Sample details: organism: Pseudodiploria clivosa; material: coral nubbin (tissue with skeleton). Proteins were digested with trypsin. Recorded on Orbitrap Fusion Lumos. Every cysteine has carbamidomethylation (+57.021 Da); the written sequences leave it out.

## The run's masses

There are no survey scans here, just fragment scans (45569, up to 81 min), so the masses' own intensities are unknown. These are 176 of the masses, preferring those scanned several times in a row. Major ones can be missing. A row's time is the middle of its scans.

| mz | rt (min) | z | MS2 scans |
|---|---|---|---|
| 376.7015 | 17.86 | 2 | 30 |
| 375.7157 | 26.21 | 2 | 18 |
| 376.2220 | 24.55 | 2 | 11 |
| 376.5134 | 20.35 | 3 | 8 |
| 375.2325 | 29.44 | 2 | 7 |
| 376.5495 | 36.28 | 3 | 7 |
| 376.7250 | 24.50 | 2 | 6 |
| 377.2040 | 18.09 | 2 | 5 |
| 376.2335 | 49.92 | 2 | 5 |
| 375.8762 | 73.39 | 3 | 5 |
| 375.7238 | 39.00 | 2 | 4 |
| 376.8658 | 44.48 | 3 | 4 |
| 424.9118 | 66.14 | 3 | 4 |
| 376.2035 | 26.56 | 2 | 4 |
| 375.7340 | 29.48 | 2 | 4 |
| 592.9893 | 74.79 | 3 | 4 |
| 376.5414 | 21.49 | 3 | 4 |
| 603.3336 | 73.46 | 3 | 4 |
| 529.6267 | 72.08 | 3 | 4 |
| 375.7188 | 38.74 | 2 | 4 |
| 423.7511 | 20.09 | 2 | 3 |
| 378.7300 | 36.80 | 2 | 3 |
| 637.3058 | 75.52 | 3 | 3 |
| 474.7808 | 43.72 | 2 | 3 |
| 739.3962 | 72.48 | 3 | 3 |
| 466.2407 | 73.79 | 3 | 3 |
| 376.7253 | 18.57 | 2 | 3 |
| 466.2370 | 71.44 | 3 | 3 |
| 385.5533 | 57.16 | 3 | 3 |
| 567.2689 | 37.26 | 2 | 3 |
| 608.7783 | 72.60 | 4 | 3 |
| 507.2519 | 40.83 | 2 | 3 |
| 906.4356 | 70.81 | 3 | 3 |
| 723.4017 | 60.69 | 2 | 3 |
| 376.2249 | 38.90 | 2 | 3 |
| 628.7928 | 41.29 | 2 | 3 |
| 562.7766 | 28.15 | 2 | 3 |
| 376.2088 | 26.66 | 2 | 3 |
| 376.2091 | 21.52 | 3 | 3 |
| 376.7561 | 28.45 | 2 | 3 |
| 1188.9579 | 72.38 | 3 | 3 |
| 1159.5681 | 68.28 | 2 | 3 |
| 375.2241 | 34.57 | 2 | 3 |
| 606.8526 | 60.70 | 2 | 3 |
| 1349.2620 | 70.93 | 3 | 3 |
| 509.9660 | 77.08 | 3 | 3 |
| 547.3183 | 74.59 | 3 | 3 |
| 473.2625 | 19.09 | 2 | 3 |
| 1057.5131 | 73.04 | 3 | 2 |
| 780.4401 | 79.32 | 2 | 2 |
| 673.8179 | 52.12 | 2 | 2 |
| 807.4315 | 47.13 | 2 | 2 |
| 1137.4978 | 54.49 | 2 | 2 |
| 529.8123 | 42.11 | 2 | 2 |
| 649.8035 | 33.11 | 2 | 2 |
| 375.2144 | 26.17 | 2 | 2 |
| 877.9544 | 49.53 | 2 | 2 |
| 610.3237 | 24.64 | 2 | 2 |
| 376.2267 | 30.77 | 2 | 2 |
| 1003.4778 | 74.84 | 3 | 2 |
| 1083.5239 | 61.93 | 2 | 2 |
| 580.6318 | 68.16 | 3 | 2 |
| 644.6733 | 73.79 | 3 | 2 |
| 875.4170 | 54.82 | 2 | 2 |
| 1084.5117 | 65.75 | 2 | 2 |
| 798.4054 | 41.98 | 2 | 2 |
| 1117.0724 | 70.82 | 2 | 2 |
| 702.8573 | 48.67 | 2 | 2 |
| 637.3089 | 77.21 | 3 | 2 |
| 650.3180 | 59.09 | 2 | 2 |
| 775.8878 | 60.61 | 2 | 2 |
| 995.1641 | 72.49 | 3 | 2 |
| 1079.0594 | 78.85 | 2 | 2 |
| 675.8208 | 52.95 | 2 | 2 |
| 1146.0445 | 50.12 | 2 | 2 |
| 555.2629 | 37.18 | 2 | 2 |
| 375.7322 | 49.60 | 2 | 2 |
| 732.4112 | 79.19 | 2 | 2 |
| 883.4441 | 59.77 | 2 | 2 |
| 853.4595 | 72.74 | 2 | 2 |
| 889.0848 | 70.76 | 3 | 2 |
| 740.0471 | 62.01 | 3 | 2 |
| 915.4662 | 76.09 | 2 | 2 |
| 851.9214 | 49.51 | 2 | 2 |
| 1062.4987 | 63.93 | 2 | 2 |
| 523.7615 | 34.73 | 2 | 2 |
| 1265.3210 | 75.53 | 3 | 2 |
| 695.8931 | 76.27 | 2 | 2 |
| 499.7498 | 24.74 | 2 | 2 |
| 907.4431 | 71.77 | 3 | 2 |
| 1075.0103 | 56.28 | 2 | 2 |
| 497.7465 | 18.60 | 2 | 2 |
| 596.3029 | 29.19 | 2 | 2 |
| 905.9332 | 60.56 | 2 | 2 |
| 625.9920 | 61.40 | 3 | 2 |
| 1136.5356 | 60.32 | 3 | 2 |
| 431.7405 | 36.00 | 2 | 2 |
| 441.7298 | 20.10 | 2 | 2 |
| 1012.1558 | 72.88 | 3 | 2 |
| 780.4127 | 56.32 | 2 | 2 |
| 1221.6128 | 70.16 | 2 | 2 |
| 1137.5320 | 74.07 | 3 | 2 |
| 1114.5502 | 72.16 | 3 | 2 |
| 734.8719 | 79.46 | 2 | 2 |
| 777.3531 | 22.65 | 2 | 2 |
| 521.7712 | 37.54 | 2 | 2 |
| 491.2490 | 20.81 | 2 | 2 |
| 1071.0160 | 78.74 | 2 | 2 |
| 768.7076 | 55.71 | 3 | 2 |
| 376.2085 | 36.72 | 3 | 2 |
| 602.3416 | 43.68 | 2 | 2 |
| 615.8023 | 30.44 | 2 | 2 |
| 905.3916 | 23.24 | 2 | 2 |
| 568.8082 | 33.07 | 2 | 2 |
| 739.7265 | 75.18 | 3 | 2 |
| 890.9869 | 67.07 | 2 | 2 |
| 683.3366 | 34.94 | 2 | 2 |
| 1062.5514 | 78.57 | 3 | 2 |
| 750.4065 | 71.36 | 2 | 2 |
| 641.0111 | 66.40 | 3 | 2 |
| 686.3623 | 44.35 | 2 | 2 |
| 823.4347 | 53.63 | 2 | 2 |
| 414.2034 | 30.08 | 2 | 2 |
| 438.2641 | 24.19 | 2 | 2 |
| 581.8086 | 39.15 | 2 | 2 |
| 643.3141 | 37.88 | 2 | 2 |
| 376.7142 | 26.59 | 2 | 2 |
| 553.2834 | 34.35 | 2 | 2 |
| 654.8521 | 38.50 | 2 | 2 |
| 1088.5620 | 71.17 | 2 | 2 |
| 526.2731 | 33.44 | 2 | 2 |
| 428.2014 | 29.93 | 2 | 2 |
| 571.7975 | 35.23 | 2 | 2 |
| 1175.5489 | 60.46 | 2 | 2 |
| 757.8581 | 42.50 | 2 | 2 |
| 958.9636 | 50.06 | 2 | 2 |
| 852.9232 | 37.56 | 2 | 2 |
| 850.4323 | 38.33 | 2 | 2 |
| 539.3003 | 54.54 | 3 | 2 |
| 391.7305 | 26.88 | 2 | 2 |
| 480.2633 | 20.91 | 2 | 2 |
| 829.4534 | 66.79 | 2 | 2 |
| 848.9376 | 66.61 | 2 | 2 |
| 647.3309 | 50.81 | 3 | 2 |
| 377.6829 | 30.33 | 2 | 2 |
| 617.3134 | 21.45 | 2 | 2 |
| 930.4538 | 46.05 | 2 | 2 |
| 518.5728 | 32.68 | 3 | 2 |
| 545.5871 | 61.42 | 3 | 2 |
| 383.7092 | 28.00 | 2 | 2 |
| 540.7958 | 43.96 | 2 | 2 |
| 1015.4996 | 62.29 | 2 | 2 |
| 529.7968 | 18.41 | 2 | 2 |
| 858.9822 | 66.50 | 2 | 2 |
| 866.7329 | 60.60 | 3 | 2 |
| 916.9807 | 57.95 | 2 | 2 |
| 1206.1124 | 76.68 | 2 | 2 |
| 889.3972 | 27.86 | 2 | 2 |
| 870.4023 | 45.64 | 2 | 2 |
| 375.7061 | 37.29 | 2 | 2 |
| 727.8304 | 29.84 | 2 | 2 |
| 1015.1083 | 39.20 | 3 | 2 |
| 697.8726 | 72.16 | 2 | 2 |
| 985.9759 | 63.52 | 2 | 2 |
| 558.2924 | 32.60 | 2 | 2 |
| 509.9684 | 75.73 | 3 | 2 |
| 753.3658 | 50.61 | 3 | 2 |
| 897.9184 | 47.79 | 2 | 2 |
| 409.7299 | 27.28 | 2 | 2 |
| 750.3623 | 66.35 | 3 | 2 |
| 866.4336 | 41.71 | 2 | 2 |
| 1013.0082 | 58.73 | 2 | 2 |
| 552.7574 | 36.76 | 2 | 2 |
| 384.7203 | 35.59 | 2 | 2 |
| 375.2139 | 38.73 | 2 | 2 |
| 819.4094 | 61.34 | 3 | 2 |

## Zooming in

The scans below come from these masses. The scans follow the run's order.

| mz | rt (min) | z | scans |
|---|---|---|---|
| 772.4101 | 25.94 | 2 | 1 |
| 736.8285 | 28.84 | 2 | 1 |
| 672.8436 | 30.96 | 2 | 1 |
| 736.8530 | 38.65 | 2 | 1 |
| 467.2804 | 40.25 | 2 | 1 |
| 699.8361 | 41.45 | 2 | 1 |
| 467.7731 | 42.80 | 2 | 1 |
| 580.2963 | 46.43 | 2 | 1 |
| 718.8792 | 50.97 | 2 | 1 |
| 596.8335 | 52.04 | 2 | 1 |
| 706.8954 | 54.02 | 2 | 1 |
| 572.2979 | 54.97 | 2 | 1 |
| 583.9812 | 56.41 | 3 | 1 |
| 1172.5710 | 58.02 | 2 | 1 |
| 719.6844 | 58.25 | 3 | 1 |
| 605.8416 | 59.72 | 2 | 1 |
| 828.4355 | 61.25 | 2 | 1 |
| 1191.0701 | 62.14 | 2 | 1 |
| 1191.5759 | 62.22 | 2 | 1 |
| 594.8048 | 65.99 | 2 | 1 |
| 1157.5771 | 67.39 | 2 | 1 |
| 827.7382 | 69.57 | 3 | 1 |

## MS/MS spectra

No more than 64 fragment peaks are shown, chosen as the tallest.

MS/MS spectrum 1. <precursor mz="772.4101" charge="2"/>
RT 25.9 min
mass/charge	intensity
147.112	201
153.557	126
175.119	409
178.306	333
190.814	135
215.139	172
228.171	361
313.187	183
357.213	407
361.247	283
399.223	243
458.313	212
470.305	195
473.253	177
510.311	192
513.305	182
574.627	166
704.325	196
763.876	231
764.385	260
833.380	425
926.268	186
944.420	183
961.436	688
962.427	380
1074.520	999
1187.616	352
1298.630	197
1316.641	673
Sequence: VKEILQEQEQSGR (confidence 99%)
Peak labels: y1 (175.119); b2 (228.171); b3 (357.213); b4 (470.305); y6 (704.325); y7 (833.380); y8-NH3 (944.420); y8 (961.436); y9 (1074.520); y10 (1187.616); y11-H2O (1298.630); y11 (1316.641)

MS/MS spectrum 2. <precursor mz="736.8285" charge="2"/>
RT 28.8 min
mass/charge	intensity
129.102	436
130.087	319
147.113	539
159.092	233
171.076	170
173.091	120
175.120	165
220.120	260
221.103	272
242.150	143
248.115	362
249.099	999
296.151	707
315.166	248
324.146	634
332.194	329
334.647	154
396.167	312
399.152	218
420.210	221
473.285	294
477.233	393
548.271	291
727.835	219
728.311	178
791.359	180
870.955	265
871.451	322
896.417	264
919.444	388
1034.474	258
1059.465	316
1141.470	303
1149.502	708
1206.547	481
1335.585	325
Sequence: HWDDGSNSVE(+14.02)NAK (confidence 75%) / HWDD(+14.02)GSNSVENAK (confidence 5%)
Too few site-determining ions to place the modification firmly.
Peak labels (first sequence): y1-H2O (129.102); y1-NH3 (130.087); y1 (147.113); immonium W (159.092); a2 (296.151); y3-NH3 (315.166); b2 (324.146); y3 (332.194); precursor-NH3²⁺ (728.311); y9 (919.444); y10 (1034.474); y11 (1149.502); y12 (1335.585)

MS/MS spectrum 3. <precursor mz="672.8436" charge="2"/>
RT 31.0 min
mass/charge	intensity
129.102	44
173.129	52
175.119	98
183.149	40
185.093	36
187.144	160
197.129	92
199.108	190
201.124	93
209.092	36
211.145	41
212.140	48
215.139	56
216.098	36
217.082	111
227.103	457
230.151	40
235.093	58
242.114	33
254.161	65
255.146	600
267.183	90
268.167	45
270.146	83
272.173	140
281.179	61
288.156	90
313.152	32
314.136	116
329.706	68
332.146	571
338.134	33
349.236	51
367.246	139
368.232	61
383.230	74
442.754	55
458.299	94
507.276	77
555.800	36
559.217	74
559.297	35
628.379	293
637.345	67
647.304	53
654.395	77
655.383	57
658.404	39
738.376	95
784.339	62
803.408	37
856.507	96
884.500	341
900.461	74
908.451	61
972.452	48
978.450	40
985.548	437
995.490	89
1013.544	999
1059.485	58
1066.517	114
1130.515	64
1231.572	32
Sequence: LPRPPPPEEPES (confidence 99%)
Peak labels: a2 (183.149); b2 (211.145); y2-H2O (217.082); y2 (235.093); y3-H2O (314.136); b6²⁺ (329.706); y3 (332.146); b3-H2O (349.236); b3 (367.246); b8²⁺ (442.754); b9²⁺ (507.276); b10²⁺ (555.800); int PPPPEE (647.304); b6 (658.404); y7 (784.339); a8 (856.507); b8 (884.500); y9 (978.450); a9 (985.548); b9 (1013.544)

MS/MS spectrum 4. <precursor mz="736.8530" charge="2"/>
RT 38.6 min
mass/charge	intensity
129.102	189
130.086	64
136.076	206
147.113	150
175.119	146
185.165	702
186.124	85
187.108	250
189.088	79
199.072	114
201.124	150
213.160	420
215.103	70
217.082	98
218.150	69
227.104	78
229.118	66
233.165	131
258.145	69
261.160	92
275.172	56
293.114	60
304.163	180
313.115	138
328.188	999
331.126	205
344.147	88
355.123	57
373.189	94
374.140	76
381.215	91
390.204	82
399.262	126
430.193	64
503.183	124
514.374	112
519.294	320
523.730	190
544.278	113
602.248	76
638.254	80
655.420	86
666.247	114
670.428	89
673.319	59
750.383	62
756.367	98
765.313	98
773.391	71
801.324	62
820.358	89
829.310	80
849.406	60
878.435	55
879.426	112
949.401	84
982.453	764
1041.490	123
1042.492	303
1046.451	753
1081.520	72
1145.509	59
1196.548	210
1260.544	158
Sequence: no reliable match

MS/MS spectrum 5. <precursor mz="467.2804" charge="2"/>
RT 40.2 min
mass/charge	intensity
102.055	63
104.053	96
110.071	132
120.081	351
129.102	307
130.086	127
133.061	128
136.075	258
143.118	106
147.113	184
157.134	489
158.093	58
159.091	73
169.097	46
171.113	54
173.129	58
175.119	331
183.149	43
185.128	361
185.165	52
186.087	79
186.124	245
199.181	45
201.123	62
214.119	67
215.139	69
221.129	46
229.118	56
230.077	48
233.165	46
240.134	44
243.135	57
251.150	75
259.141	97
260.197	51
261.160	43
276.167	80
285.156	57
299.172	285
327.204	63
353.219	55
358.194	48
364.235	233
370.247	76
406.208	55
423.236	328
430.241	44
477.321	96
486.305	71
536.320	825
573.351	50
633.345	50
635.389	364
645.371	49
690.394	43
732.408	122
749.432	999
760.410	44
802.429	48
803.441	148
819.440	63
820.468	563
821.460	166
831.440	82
Sequence: LANVLFTR (confidence 99%)
Peak labels: immonium F (120.081); a2 (157.134); y1-NH3 (158.093); y1 (175.119); b2 (185.128); int AN (186.087); int NV-CO (186.124); int NV (214.119); int LF-CO (233.165); y2-NH3 (259.141); int LF (261.160); y2 (276.167); int ANV (285.156); b3 (299.172); int NVL (327.204); y3-NH3 (406.208); y3 (423.236); y4 (536.320); y5 (635.389); y6-NH3 (732.408); y6 (749.432); y7-NH3 (803.441); y7 (820.468)

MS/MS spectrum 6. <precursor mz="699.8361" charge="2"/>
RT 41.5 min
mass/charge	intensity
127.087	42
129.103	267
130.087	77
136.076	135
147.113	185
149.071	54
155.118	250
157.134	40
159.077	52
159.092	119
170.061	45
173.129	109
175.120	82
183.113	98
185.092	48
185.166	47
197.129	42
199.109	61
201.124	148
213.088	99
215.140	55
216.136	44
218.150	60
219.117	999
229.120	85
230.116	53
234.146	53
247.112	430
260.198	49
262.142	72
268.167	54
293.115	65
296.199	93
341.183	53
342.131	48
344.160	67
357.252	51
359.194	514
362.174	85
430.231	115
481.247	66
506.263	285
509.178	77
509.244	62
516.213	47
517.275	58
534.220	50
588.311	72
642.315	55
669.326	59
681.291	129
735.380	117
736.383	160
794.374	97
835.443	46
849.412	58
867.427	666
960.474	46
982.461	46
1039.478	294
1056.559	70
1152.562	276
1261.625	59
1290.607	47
Sequence: none found

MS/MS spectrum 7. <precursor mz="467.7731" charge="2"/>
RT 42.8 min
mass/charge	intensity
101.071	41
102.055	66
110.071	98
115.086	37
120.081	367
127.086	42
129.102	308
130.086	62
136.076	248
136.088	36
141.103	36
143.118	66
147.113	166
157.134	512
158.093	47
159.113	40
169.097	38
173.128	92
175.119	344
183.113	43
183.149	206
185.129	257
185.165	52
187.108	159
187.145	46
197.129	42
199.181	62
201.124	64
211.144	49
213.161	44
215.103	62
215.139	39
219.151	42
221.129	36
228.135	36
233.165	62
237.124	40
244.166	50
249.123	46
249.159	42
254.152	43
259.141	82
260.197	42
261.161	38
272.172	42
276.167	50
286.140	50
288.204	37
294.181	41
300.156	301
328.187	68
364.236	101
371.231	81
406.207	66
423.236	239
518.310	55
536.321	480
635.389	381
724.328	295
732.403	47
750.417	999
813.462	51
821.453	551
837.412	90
Against scan 5, the neutral mass is about 0.99 Da heavier. Shared peaks include that scan's b2, y1, y2, y3, y4 and y5. Shifted by that mass: scan 5's b3 to 300.156, y6 to 750.417, y7 to 821.453.
Sequence: LAN(+0.98)VLFTR (confidence 99%)
Peak labels: immonium F (120.081); a2 (157.134); y1-NH3 (158.093); y1 (175.119); b2 (185.129); int VL-CO (185.165); int N(+0.98)V-CO (187.108); int VL (213.161); int N(+0.98)V (215.103); int FT-CO (221.129); int LF-CO (233.165); int FT (249.123); y2-NH3 (259.141); int LF (261.161); y2 (276.167); int AN(+0.98)V (286.140); b3 (300.156); int N(+0.98)VL (328.187); y3-NH3 (406.207); y3 (423.236); y4-H2O (518.310); y4 (536.321); y5 (635.389); y6-H2O (732.403); y6 (750.417); y7 (821.453)

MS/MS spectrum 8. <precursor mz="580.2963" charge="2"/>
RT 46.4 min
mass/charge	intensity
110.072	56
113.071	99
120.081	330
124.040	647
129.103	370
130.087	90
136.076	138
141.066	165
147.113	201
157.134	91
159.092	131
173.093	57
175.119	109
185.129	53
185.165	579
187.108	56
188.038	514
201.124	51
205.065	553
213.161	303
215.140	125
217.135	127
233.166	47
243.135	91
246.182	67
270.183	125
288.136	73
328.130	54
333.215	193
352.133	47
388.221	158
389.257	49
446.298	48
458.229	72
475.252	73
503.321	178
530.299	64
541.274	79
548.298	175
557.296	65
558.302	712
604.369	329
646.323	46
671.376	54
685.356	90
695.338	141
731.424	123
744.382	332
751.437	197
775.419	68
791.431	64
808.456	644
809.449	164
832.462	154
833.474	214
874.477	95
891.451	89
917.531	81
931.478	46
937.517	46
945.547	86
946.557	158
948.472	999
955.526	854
Sequence: GM(+15.99)FGFTGLSVK (confidence 99%)
Peak labels: immonium F (120.081); y1-H2O (129.103); y1-NH3 (130.087); b2-CH4SO (141.066); y1 (147.113); b2 (205.065); y2 (246.182); b3-CH4SO (288.136); y3 (333.215); b3 (352.133); y4 (446.298); y5 (503.321); precursor-CH4SO²⁺ (548.298); y6 (604.369); y7 (751.437); y8-NH3 (791.431); y8 (808.456); y9-H2O (937.517); y9 (955.526)

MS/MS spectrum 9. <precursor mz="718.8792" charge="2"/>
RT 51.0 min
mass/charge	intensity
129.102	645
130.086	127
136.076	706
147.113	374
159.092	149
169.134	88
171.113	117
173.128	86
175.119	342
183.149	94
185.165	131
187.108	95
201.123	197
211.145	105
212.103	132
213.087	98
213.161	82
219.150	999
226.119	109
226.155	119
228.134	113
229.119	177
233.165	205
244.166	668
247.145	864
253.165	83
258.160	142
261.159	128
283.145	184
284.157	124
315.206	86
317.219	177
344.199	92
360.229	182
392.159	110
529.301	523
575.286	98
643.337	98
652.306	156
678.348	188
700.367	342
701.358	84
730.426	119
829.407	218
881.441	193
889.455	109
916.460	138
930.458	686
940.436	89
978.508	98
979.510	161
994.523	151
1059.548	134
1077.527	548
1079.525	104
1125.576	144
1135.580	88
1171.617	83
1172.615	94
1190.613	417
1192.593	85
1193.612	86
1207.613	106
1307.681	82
Sequence: FVLFTEGNPDGLK (confidence 99%)
Peak labels: y1-H2O (129.102); y1-NH3 (130.086); y1 (147.113); int GL (171.113); int VL-CO (185.165); int NP (212.103); int PD (213.087); int VL (213.161); a2 (219.150); int LF-CO (233.165); b2 (247.145); int LF (261.159); y3 (317.219); b3 (360.229); y5 (529.301); y6 (643.337); y7 (700.367); y8 (829.407); y9 (930.458); y10 (1077.527); y11 (1190.613)

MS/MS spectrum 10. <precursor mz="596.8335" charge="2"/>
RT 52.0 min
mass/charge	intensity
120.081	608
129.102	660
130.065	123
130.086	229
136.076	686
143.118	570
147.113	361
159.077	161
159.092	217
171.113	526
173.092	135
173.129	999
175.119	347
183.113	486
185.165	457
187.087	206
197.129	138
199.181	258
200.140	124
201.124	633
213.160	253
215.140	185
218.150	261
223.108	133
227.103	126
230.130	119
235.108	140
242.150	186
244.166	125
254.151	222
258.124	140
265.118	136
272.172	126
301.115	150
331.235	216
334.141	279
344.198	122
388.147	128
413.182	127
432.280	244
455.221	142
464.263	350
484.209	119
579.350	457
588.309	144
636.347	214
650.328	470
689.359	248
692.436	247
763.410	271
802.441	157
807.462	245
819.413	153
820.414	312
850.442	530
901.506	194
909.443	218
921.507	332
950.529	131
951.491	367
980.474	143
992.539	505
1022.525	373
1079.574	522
Sequence: LSANN(+0.98)IFTIAK (confidence 95%)
Peak labels: immonium F (120.081); y1-H2O (129.102); y1-NH3 (130.086); y1 (147.113); a2 (173.129); b2-H2O (183.113); y2-H2O (200.140); b2 (201.124); y2 (218.150); a3 (244.166); b3-H2O (254.151); int ANN(+0.98) (301.115); y3 (331.235); int SANN(+0.98) (388.147); y4 (432.280); b5-NH3 (484.209); y5 (579.350); y6 (692.436); y7 (807.462); y8 (921.507); y9 (992.539); y10 (1079.574)

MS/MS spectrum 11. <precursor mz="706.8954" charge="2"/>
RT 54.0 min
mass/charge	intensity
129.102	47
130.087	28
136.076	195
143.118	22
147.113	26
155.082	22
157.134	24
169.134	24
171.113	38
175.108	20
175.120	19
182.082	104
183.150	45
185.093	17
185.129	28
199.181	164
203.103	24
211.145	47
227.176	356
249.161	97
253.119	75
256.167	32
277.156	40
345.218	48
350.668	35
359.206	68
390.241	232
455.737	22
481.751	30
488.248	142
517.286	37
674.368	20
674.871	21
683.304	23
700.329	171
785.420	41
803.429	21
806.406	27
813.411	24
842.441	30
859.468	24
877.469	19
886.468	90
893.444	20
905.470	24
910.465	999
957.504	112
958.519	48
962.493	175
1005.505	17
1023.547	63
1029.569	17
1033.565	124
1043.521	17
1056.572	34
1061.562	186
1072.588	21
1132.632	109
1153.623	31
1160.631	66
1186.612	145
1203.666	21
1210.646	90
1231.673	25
Sequence: LIYIPLPDEPSR (confidence 99%)
Peak labels: immonium Y (136.076); y1 (175.120); int IP-CO (183.150); int PS (185.093); a2 (199.181); int IP (211.145); b2 (227.176); int IY-CO (249.161); int IY (277.156); y6²⁺ (350.668); y3 (359.206); b3 (390.241); y8²⁺ (455.737); y4 (488.248); y6-NH3 (683.304); y6 (700.329); y7 (813.411); y8-NH3 (893.444); y8 (910.465); y9 (1023.547); y10 (1186.612)

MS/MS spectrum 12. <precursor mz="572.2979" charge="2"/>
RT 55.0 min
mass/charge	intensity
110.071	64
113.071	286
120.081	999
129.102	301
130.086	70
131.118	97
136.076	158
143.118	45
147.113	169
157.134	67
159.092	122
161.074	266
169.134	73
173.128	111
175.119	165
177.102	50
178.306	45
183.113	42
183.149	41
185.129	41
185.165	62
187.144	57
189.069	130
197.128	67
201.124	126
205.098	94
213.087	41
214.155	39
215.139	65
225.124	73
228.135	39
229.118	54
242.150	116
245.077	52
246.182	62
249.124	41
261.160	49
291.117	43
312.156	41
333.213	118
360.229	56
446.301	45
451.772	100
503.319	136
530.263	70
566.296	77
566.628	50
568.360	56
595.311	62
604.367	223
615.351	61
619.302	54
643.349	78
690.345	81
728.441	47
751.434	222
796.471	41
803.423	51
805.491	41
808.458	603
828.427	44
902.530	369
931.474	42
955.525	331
Compared with scan 8, the neutral mass is about 16.00 Da lighter. The peaks in common include that scan's y2, y3, y4, y5, y6, y7, y8 and y9. Shifted by that mass: scan 8's b2 to 189.069.
Sequence: GMFGFTGLSVK (confidence 99%)
Peak labels: immonium F (120.081); y1-H2O (129.102); y1-NH3 (130.086); y1 (147.113); a2 (161.074); int LS-CO (173.128); int FG-CO (177.102); int LS-H2O (183.113); b2 (189.069); int LS (201.124); int FG (205.098); y2 (246.182); int FT (249.124); y3 (333.213); y4 (446.301); y5 (503.319); y6 (604.367); y7 (751.434); y8 (808.458); y9 (955.525)

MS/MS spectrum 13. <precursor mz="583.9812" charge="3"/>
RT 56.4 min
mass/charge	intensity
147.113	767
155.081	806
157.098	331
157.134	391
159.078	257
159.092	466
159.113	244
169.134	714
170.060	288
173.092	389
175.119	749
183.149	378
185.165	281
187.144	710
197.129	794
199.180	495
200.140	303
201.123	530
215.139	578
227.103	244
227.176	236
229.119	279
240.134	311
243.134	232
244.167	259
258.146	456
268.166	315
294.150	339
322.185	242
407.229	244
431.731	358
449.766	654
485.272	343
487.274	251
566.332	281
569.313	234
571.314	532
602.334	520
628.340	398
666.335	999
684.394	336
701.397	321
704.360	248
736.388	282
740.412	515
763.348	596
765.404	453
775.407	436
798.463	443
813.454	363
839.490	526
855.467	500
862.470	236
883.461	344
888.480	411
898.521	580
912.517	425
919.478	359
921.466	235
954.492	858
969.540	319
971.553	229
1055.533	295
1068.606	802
Sequence: IAKEEIFGPVMQIM(+15.99)K (confidence 99%)
Peak labels: y1 (147.113); a2 (157.134); y2 (294.150); y3 (407.229); y7²⁺ (431.731); int PVMQI (569.313); b5 (571.314); y5-CH4SO (602.334); y5 (666.335); b6 (684.394); y6 (765.404); y7-CH4SO (798.463); b7-H2O (813.454); y7 (862.470); b8 (888.480); y8 (919.478)

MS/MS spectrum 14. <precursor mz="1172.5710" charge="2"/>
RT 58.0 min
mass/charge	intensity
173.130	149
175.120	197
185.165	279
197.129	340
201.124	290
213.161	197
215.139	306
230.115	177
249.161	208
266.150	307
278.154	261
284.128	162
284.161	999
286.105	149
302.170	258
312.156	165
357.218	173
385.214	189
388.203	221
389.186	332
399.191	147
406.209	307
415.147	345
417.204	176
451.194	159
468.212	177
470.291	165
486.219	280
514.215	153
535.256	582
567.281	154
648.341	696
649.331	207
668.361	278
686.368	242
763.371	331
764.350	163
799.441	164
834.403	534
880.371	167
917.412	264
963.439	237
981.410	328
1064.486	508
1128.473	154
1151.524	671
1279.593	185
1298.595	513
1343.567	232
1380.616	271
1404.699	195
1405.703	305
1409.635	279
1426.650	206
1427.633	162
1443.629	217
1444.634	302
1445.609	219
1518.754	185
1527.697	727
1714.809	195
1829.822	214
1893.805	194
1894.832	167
Sequence: LTSLTN(+0.98)SVTQFSTEADLEQMK (confidence 90%) / LTSLTNSVTQFSTEADLEQMK with an M+1 precursor (confidence 5%)
Peak labels (first sequence): int SL-CO (173.130); b2-H2O (197.129); int SL (201.124); b2 (215.139); int TQ (230.115); y2 (278.154); b3-H2O (284.161); b3 (302.170); y3-H2O (388.203); y3-NH3 (389.186); y3 (406.209); int DLEQ (486.219); y4 (535.256); y5 (648.341); y6 (763.371); y13²⁺ (764.350); y7 (834.403); y8 (963.439); y9 (1064.486); y10 (1151.524); y11 (1298.595); y12-NH3 (1409.635); y12 (1426.650); y13 (1527.697)

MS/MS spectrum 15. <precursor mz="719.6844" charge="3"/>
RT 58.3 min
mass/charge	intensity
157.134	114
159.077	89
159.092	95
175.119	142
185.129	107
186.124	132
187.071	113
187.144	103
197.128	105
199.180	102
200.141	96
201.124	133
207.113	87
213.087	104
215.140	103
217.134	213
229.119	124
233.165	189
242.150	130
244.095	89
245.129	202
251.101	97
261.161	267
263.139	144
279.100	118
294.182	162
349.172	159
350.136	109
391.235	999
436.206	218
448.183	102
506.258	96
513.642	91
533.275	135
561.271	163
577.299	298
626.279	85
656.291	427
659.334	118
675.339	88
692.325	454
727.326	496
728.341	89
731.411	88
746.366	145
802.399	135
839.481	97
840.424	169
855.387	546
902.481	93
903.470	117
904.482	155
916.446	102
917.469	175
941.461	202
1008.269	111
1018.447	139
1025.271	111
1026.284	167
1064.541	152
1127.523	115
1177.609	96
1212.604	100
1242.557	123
Sequence: FGDQILQIDGETLAGYSSDK (confidence 99%)
Peak labels: int LAG (242.150); y3 (349.172); y4 (436.206); b4 (448.183); a5 (533.275); b5 (561.271); y6 (656.291); y7 (727.326); b7 (802.399); y8 (840.424); y9 (941.461); y11 (1127.523); y12 (1242.557)

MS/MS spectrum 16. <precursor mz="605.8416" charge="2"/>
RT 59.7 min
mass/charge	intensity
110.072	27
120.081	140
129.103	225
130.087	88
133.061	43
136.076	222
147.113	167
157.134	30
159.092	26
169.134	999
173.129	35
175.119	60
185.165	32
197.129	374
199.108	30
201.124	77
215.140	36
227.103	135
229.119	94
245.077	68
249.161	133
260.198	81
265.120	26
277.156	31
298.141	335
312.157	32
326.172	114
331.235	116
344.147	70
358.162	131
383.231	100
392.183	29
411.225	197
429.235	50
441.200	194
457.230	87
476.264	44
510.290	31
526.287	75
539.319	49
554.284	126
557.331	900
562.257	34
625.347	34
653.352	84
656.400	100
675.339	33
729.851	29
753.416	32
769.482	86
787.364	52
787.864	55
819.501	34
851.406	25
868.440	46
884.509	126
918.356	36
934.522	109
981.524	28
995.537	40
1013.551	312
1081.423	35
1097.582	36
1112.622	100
Sequence: no confident match

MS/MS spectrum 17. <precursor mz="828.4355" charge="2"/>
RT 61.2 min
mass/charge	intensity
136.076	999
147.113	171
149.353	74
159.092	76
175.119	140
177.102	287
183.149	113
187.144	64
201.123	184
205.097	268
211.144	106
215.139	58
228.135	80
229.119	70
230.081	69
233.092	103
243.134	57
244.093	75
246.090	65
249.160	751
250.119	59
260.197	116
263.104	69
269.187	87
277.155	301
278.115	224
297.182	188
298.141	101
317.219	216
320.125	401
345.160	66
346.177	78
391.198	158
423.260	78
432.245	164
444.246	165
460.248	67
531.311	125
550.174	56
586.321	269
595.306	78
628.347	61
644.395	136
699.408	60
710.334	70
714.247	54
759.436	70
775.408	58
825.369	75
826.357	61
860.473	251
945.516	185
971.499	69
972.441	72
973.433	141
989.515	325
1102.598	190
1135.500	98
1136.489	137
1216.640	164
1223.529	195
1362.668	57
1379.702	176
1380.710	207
Sequence: unassigned

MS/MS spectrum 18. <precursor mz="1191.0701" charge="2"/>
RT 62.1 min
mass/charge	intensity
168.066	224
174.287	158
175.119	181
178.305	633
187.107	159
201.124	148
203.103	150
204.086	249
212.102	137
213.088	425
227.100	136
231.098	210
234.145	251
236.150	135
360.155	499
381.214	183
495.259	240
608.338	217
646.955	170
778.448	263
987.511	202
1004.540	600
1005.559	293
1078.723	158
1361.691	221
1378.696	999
Sequence: TEEGNPDFLPNYPEGIINFSK (confidence 90%)
Peak labels: a2 (203.103); int NP (212.102); b2-H2O (213.088); b2 (231.098); y2 (234.145); int PDF (360.155); y3 (381.214); y4 (495.259); y5 (608.338); y7 (778.448); y9-NH3 (987.511); y9 (1004.540); y12-NH3 (1361.691); y12 (1378.696)

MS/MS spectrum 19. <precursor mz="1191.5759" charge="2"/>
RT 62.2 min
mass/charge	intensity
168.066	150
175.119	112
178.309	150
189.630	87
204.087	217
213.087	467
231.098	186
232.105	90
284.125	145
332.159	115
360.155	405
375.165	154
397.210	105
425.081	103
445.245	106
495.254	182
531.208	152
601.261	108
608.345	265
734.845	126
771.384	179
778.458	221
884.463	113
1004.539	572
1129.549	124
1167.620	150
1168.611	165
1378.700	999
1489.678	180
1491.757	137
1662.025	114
Sequence: TEEGNPDFLPNYPEGIINFSK with an M+1 precursor (confidence 90%)
Peak labels: b2-H2O (213.087); b2 (231.098); int PEG (284.125); int PDF (360.155); int PNY (375.165); int PEGI (397.210); y4 (495.254); b5 (531.208); int PNYPE (601.261); y5 (608.345); y7 (778.458); y9 (1004.539); y10 (1167.620); y12 (1378.700); y13 (1491.757)

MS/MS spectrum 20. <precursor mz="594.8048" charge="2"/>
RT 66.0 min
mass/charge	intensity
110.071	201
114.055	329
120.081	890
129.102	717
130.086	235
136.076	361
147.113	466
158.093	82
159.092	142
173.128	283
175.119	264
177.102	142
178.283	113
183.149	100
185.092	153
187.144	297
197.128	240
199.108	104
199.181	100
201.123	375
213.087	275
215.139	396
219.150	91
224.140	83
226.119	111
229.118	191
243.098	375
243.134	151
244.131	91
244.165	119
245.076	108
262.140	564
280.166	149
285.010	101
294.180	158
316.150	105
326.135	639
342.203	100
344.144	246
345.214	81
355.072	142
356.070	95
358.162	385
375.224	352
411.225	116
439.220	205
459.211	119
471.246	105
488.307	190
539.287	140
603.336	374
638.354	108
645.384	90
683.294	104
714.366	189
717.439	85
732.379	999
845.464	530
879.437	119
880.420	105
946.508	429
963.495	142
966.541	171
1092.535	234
Sequence: (+42.01)-AETLEDLIDK (confidence 99%)
Peak labels: b1 (114.055); y1-H2O (129.102); y1-NH3 (130.086); y1 (147.113); int TL-CO (187.144); int TL-H2O (197.128); int DL-CO (201.123); int TL (215.139); int DL (229.118); b2 (243.098); int LE (243.134); y2-H2O (244.131); int ED (245.076); y2 (262.140); a3 (316.150); b3-H2O (326.135); int DLI (342.203); b3 (344.144); int LED (358.162); y3 (375.224); b4-H2O (439.220); int TLED (459.211); int LEDL (471.246); y4 (488.307); y5 (603.336); b6-H2O (683.294); y6-H2O (714.366); y6 (732.379); y7 (845.464); y8 (946.508)

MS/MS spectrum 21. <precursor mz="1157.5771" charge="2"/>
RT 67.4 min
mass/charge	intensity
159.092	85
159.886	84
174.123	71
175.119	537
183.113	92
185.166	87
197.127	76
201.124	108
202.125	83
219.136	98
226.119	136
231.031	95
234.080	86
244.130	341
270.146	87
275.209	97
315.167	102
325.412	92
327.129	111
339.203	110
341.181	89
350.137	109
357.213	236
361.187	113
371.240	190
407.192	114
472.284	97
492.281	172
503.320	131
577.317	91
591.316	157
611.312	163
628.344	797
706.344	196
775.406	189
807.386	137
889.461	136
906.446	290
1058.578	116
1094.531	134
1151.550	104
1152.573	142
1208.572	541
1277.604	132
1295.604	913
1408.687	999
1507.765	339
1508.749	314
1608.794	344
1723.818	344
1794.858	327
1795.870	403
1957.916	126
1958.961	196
Sequence: KDLYAN(+0.98)TVLSGGSTMFPGIADR (confidence 99%)
Peak labels: y1 (175.119); int TV-H2O (183.113); int TV (201.124); b2-H2O (226.119); b2 (244.130); int LSGG (315.167); b3-H2O (339.203); int YAN(+0.98) (350.137); b3 (357.213); y3 (361.187); b5 (591.316); y6-NH3 (611.312); y6 (628.344); b6 (706.344); y7 (775.406); b7 (807.386); b8 (906.446); y10 (1094.531); y11 (1151.550); y12 (1208.572); y13-H2O (1277.604); y13 (1295.604); b14 (1408.687); y15 (1507.765); y16 (1608.794); y17 (1723.818); y18 (1794.858); y18 iso1 (1795.870); y19 (1957.916)

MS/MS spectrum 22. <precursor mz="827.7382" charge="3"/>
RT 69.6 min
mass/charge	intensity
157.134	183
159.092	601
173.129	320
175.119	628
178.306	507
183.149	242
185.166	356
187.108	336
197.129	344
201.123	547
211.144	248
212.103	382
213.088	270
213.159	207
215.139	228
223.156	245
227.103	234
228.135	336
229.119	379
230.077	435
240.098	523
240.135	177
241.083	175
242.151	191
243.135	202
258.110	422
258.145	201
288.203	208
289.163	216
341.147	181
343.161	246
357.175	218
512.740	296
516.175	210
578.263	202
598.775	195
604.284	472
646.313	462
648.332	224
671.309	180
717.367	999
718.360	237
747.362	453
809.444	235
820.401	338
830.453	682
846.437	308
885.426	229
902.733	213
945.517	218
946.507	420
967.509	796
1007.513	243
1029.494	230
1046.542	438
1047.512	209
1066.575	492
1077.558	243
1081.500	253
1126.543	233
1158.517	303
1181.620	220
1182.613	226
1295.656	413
Sequence: not identified

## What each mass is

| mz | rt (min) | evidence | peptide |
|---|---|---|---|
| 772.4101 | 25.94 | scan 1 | VKEILQEQEQSGR |
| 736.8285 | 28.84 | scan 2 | HWDDGSNSVE(+14.02)NAK (uncertain) |
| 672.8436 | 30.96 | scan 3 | LPRPPPPEEPES |
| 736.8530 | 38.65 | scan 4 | no label |
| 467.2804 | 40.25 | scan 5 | LANVLFTR |
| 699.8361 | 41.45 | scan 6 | no label |
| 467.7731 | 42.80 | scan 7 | LAN(+0.98)VLFTR |
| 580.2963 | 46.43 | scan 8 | GM(+15.99)FGFTGLSVK |
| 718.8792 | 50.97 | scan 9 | FVLFTEGNPDGLK |
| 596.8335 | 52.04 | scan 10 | LSANN(+0.98)IFTIAK |
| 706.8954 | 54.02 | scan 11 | LIYIPLPDEPSR |
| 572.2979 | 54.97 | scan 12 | GMFGFTGLSVK |
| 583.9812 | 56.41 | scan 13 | IAKEEIFGPVMQIM(+15.99)K |
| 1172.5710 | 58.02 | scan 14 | LTSLTN(+0.98)SVTQFSTEADLEQMK (modification uncertain) |
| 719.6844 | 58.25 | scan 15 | FGDQILQIDGETLAGYSSDK |
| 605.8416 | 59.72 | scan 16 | no label |
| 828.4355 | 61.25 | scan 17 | no label |
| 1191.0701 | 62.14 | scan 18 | TEEGNPDFLPNYPEGIINFSK |
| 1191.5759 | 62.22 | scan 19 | TEEGNPDFLPNYPEGIINFSK with an M+1 precursor |
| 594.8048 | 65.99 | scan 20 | (+42.01)-AETLEDLIDK |
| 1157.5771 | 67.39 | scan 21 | KDLYAN(+0.98)TVLSGGSTMFPGIADR |
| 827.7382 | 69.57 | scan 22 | no label |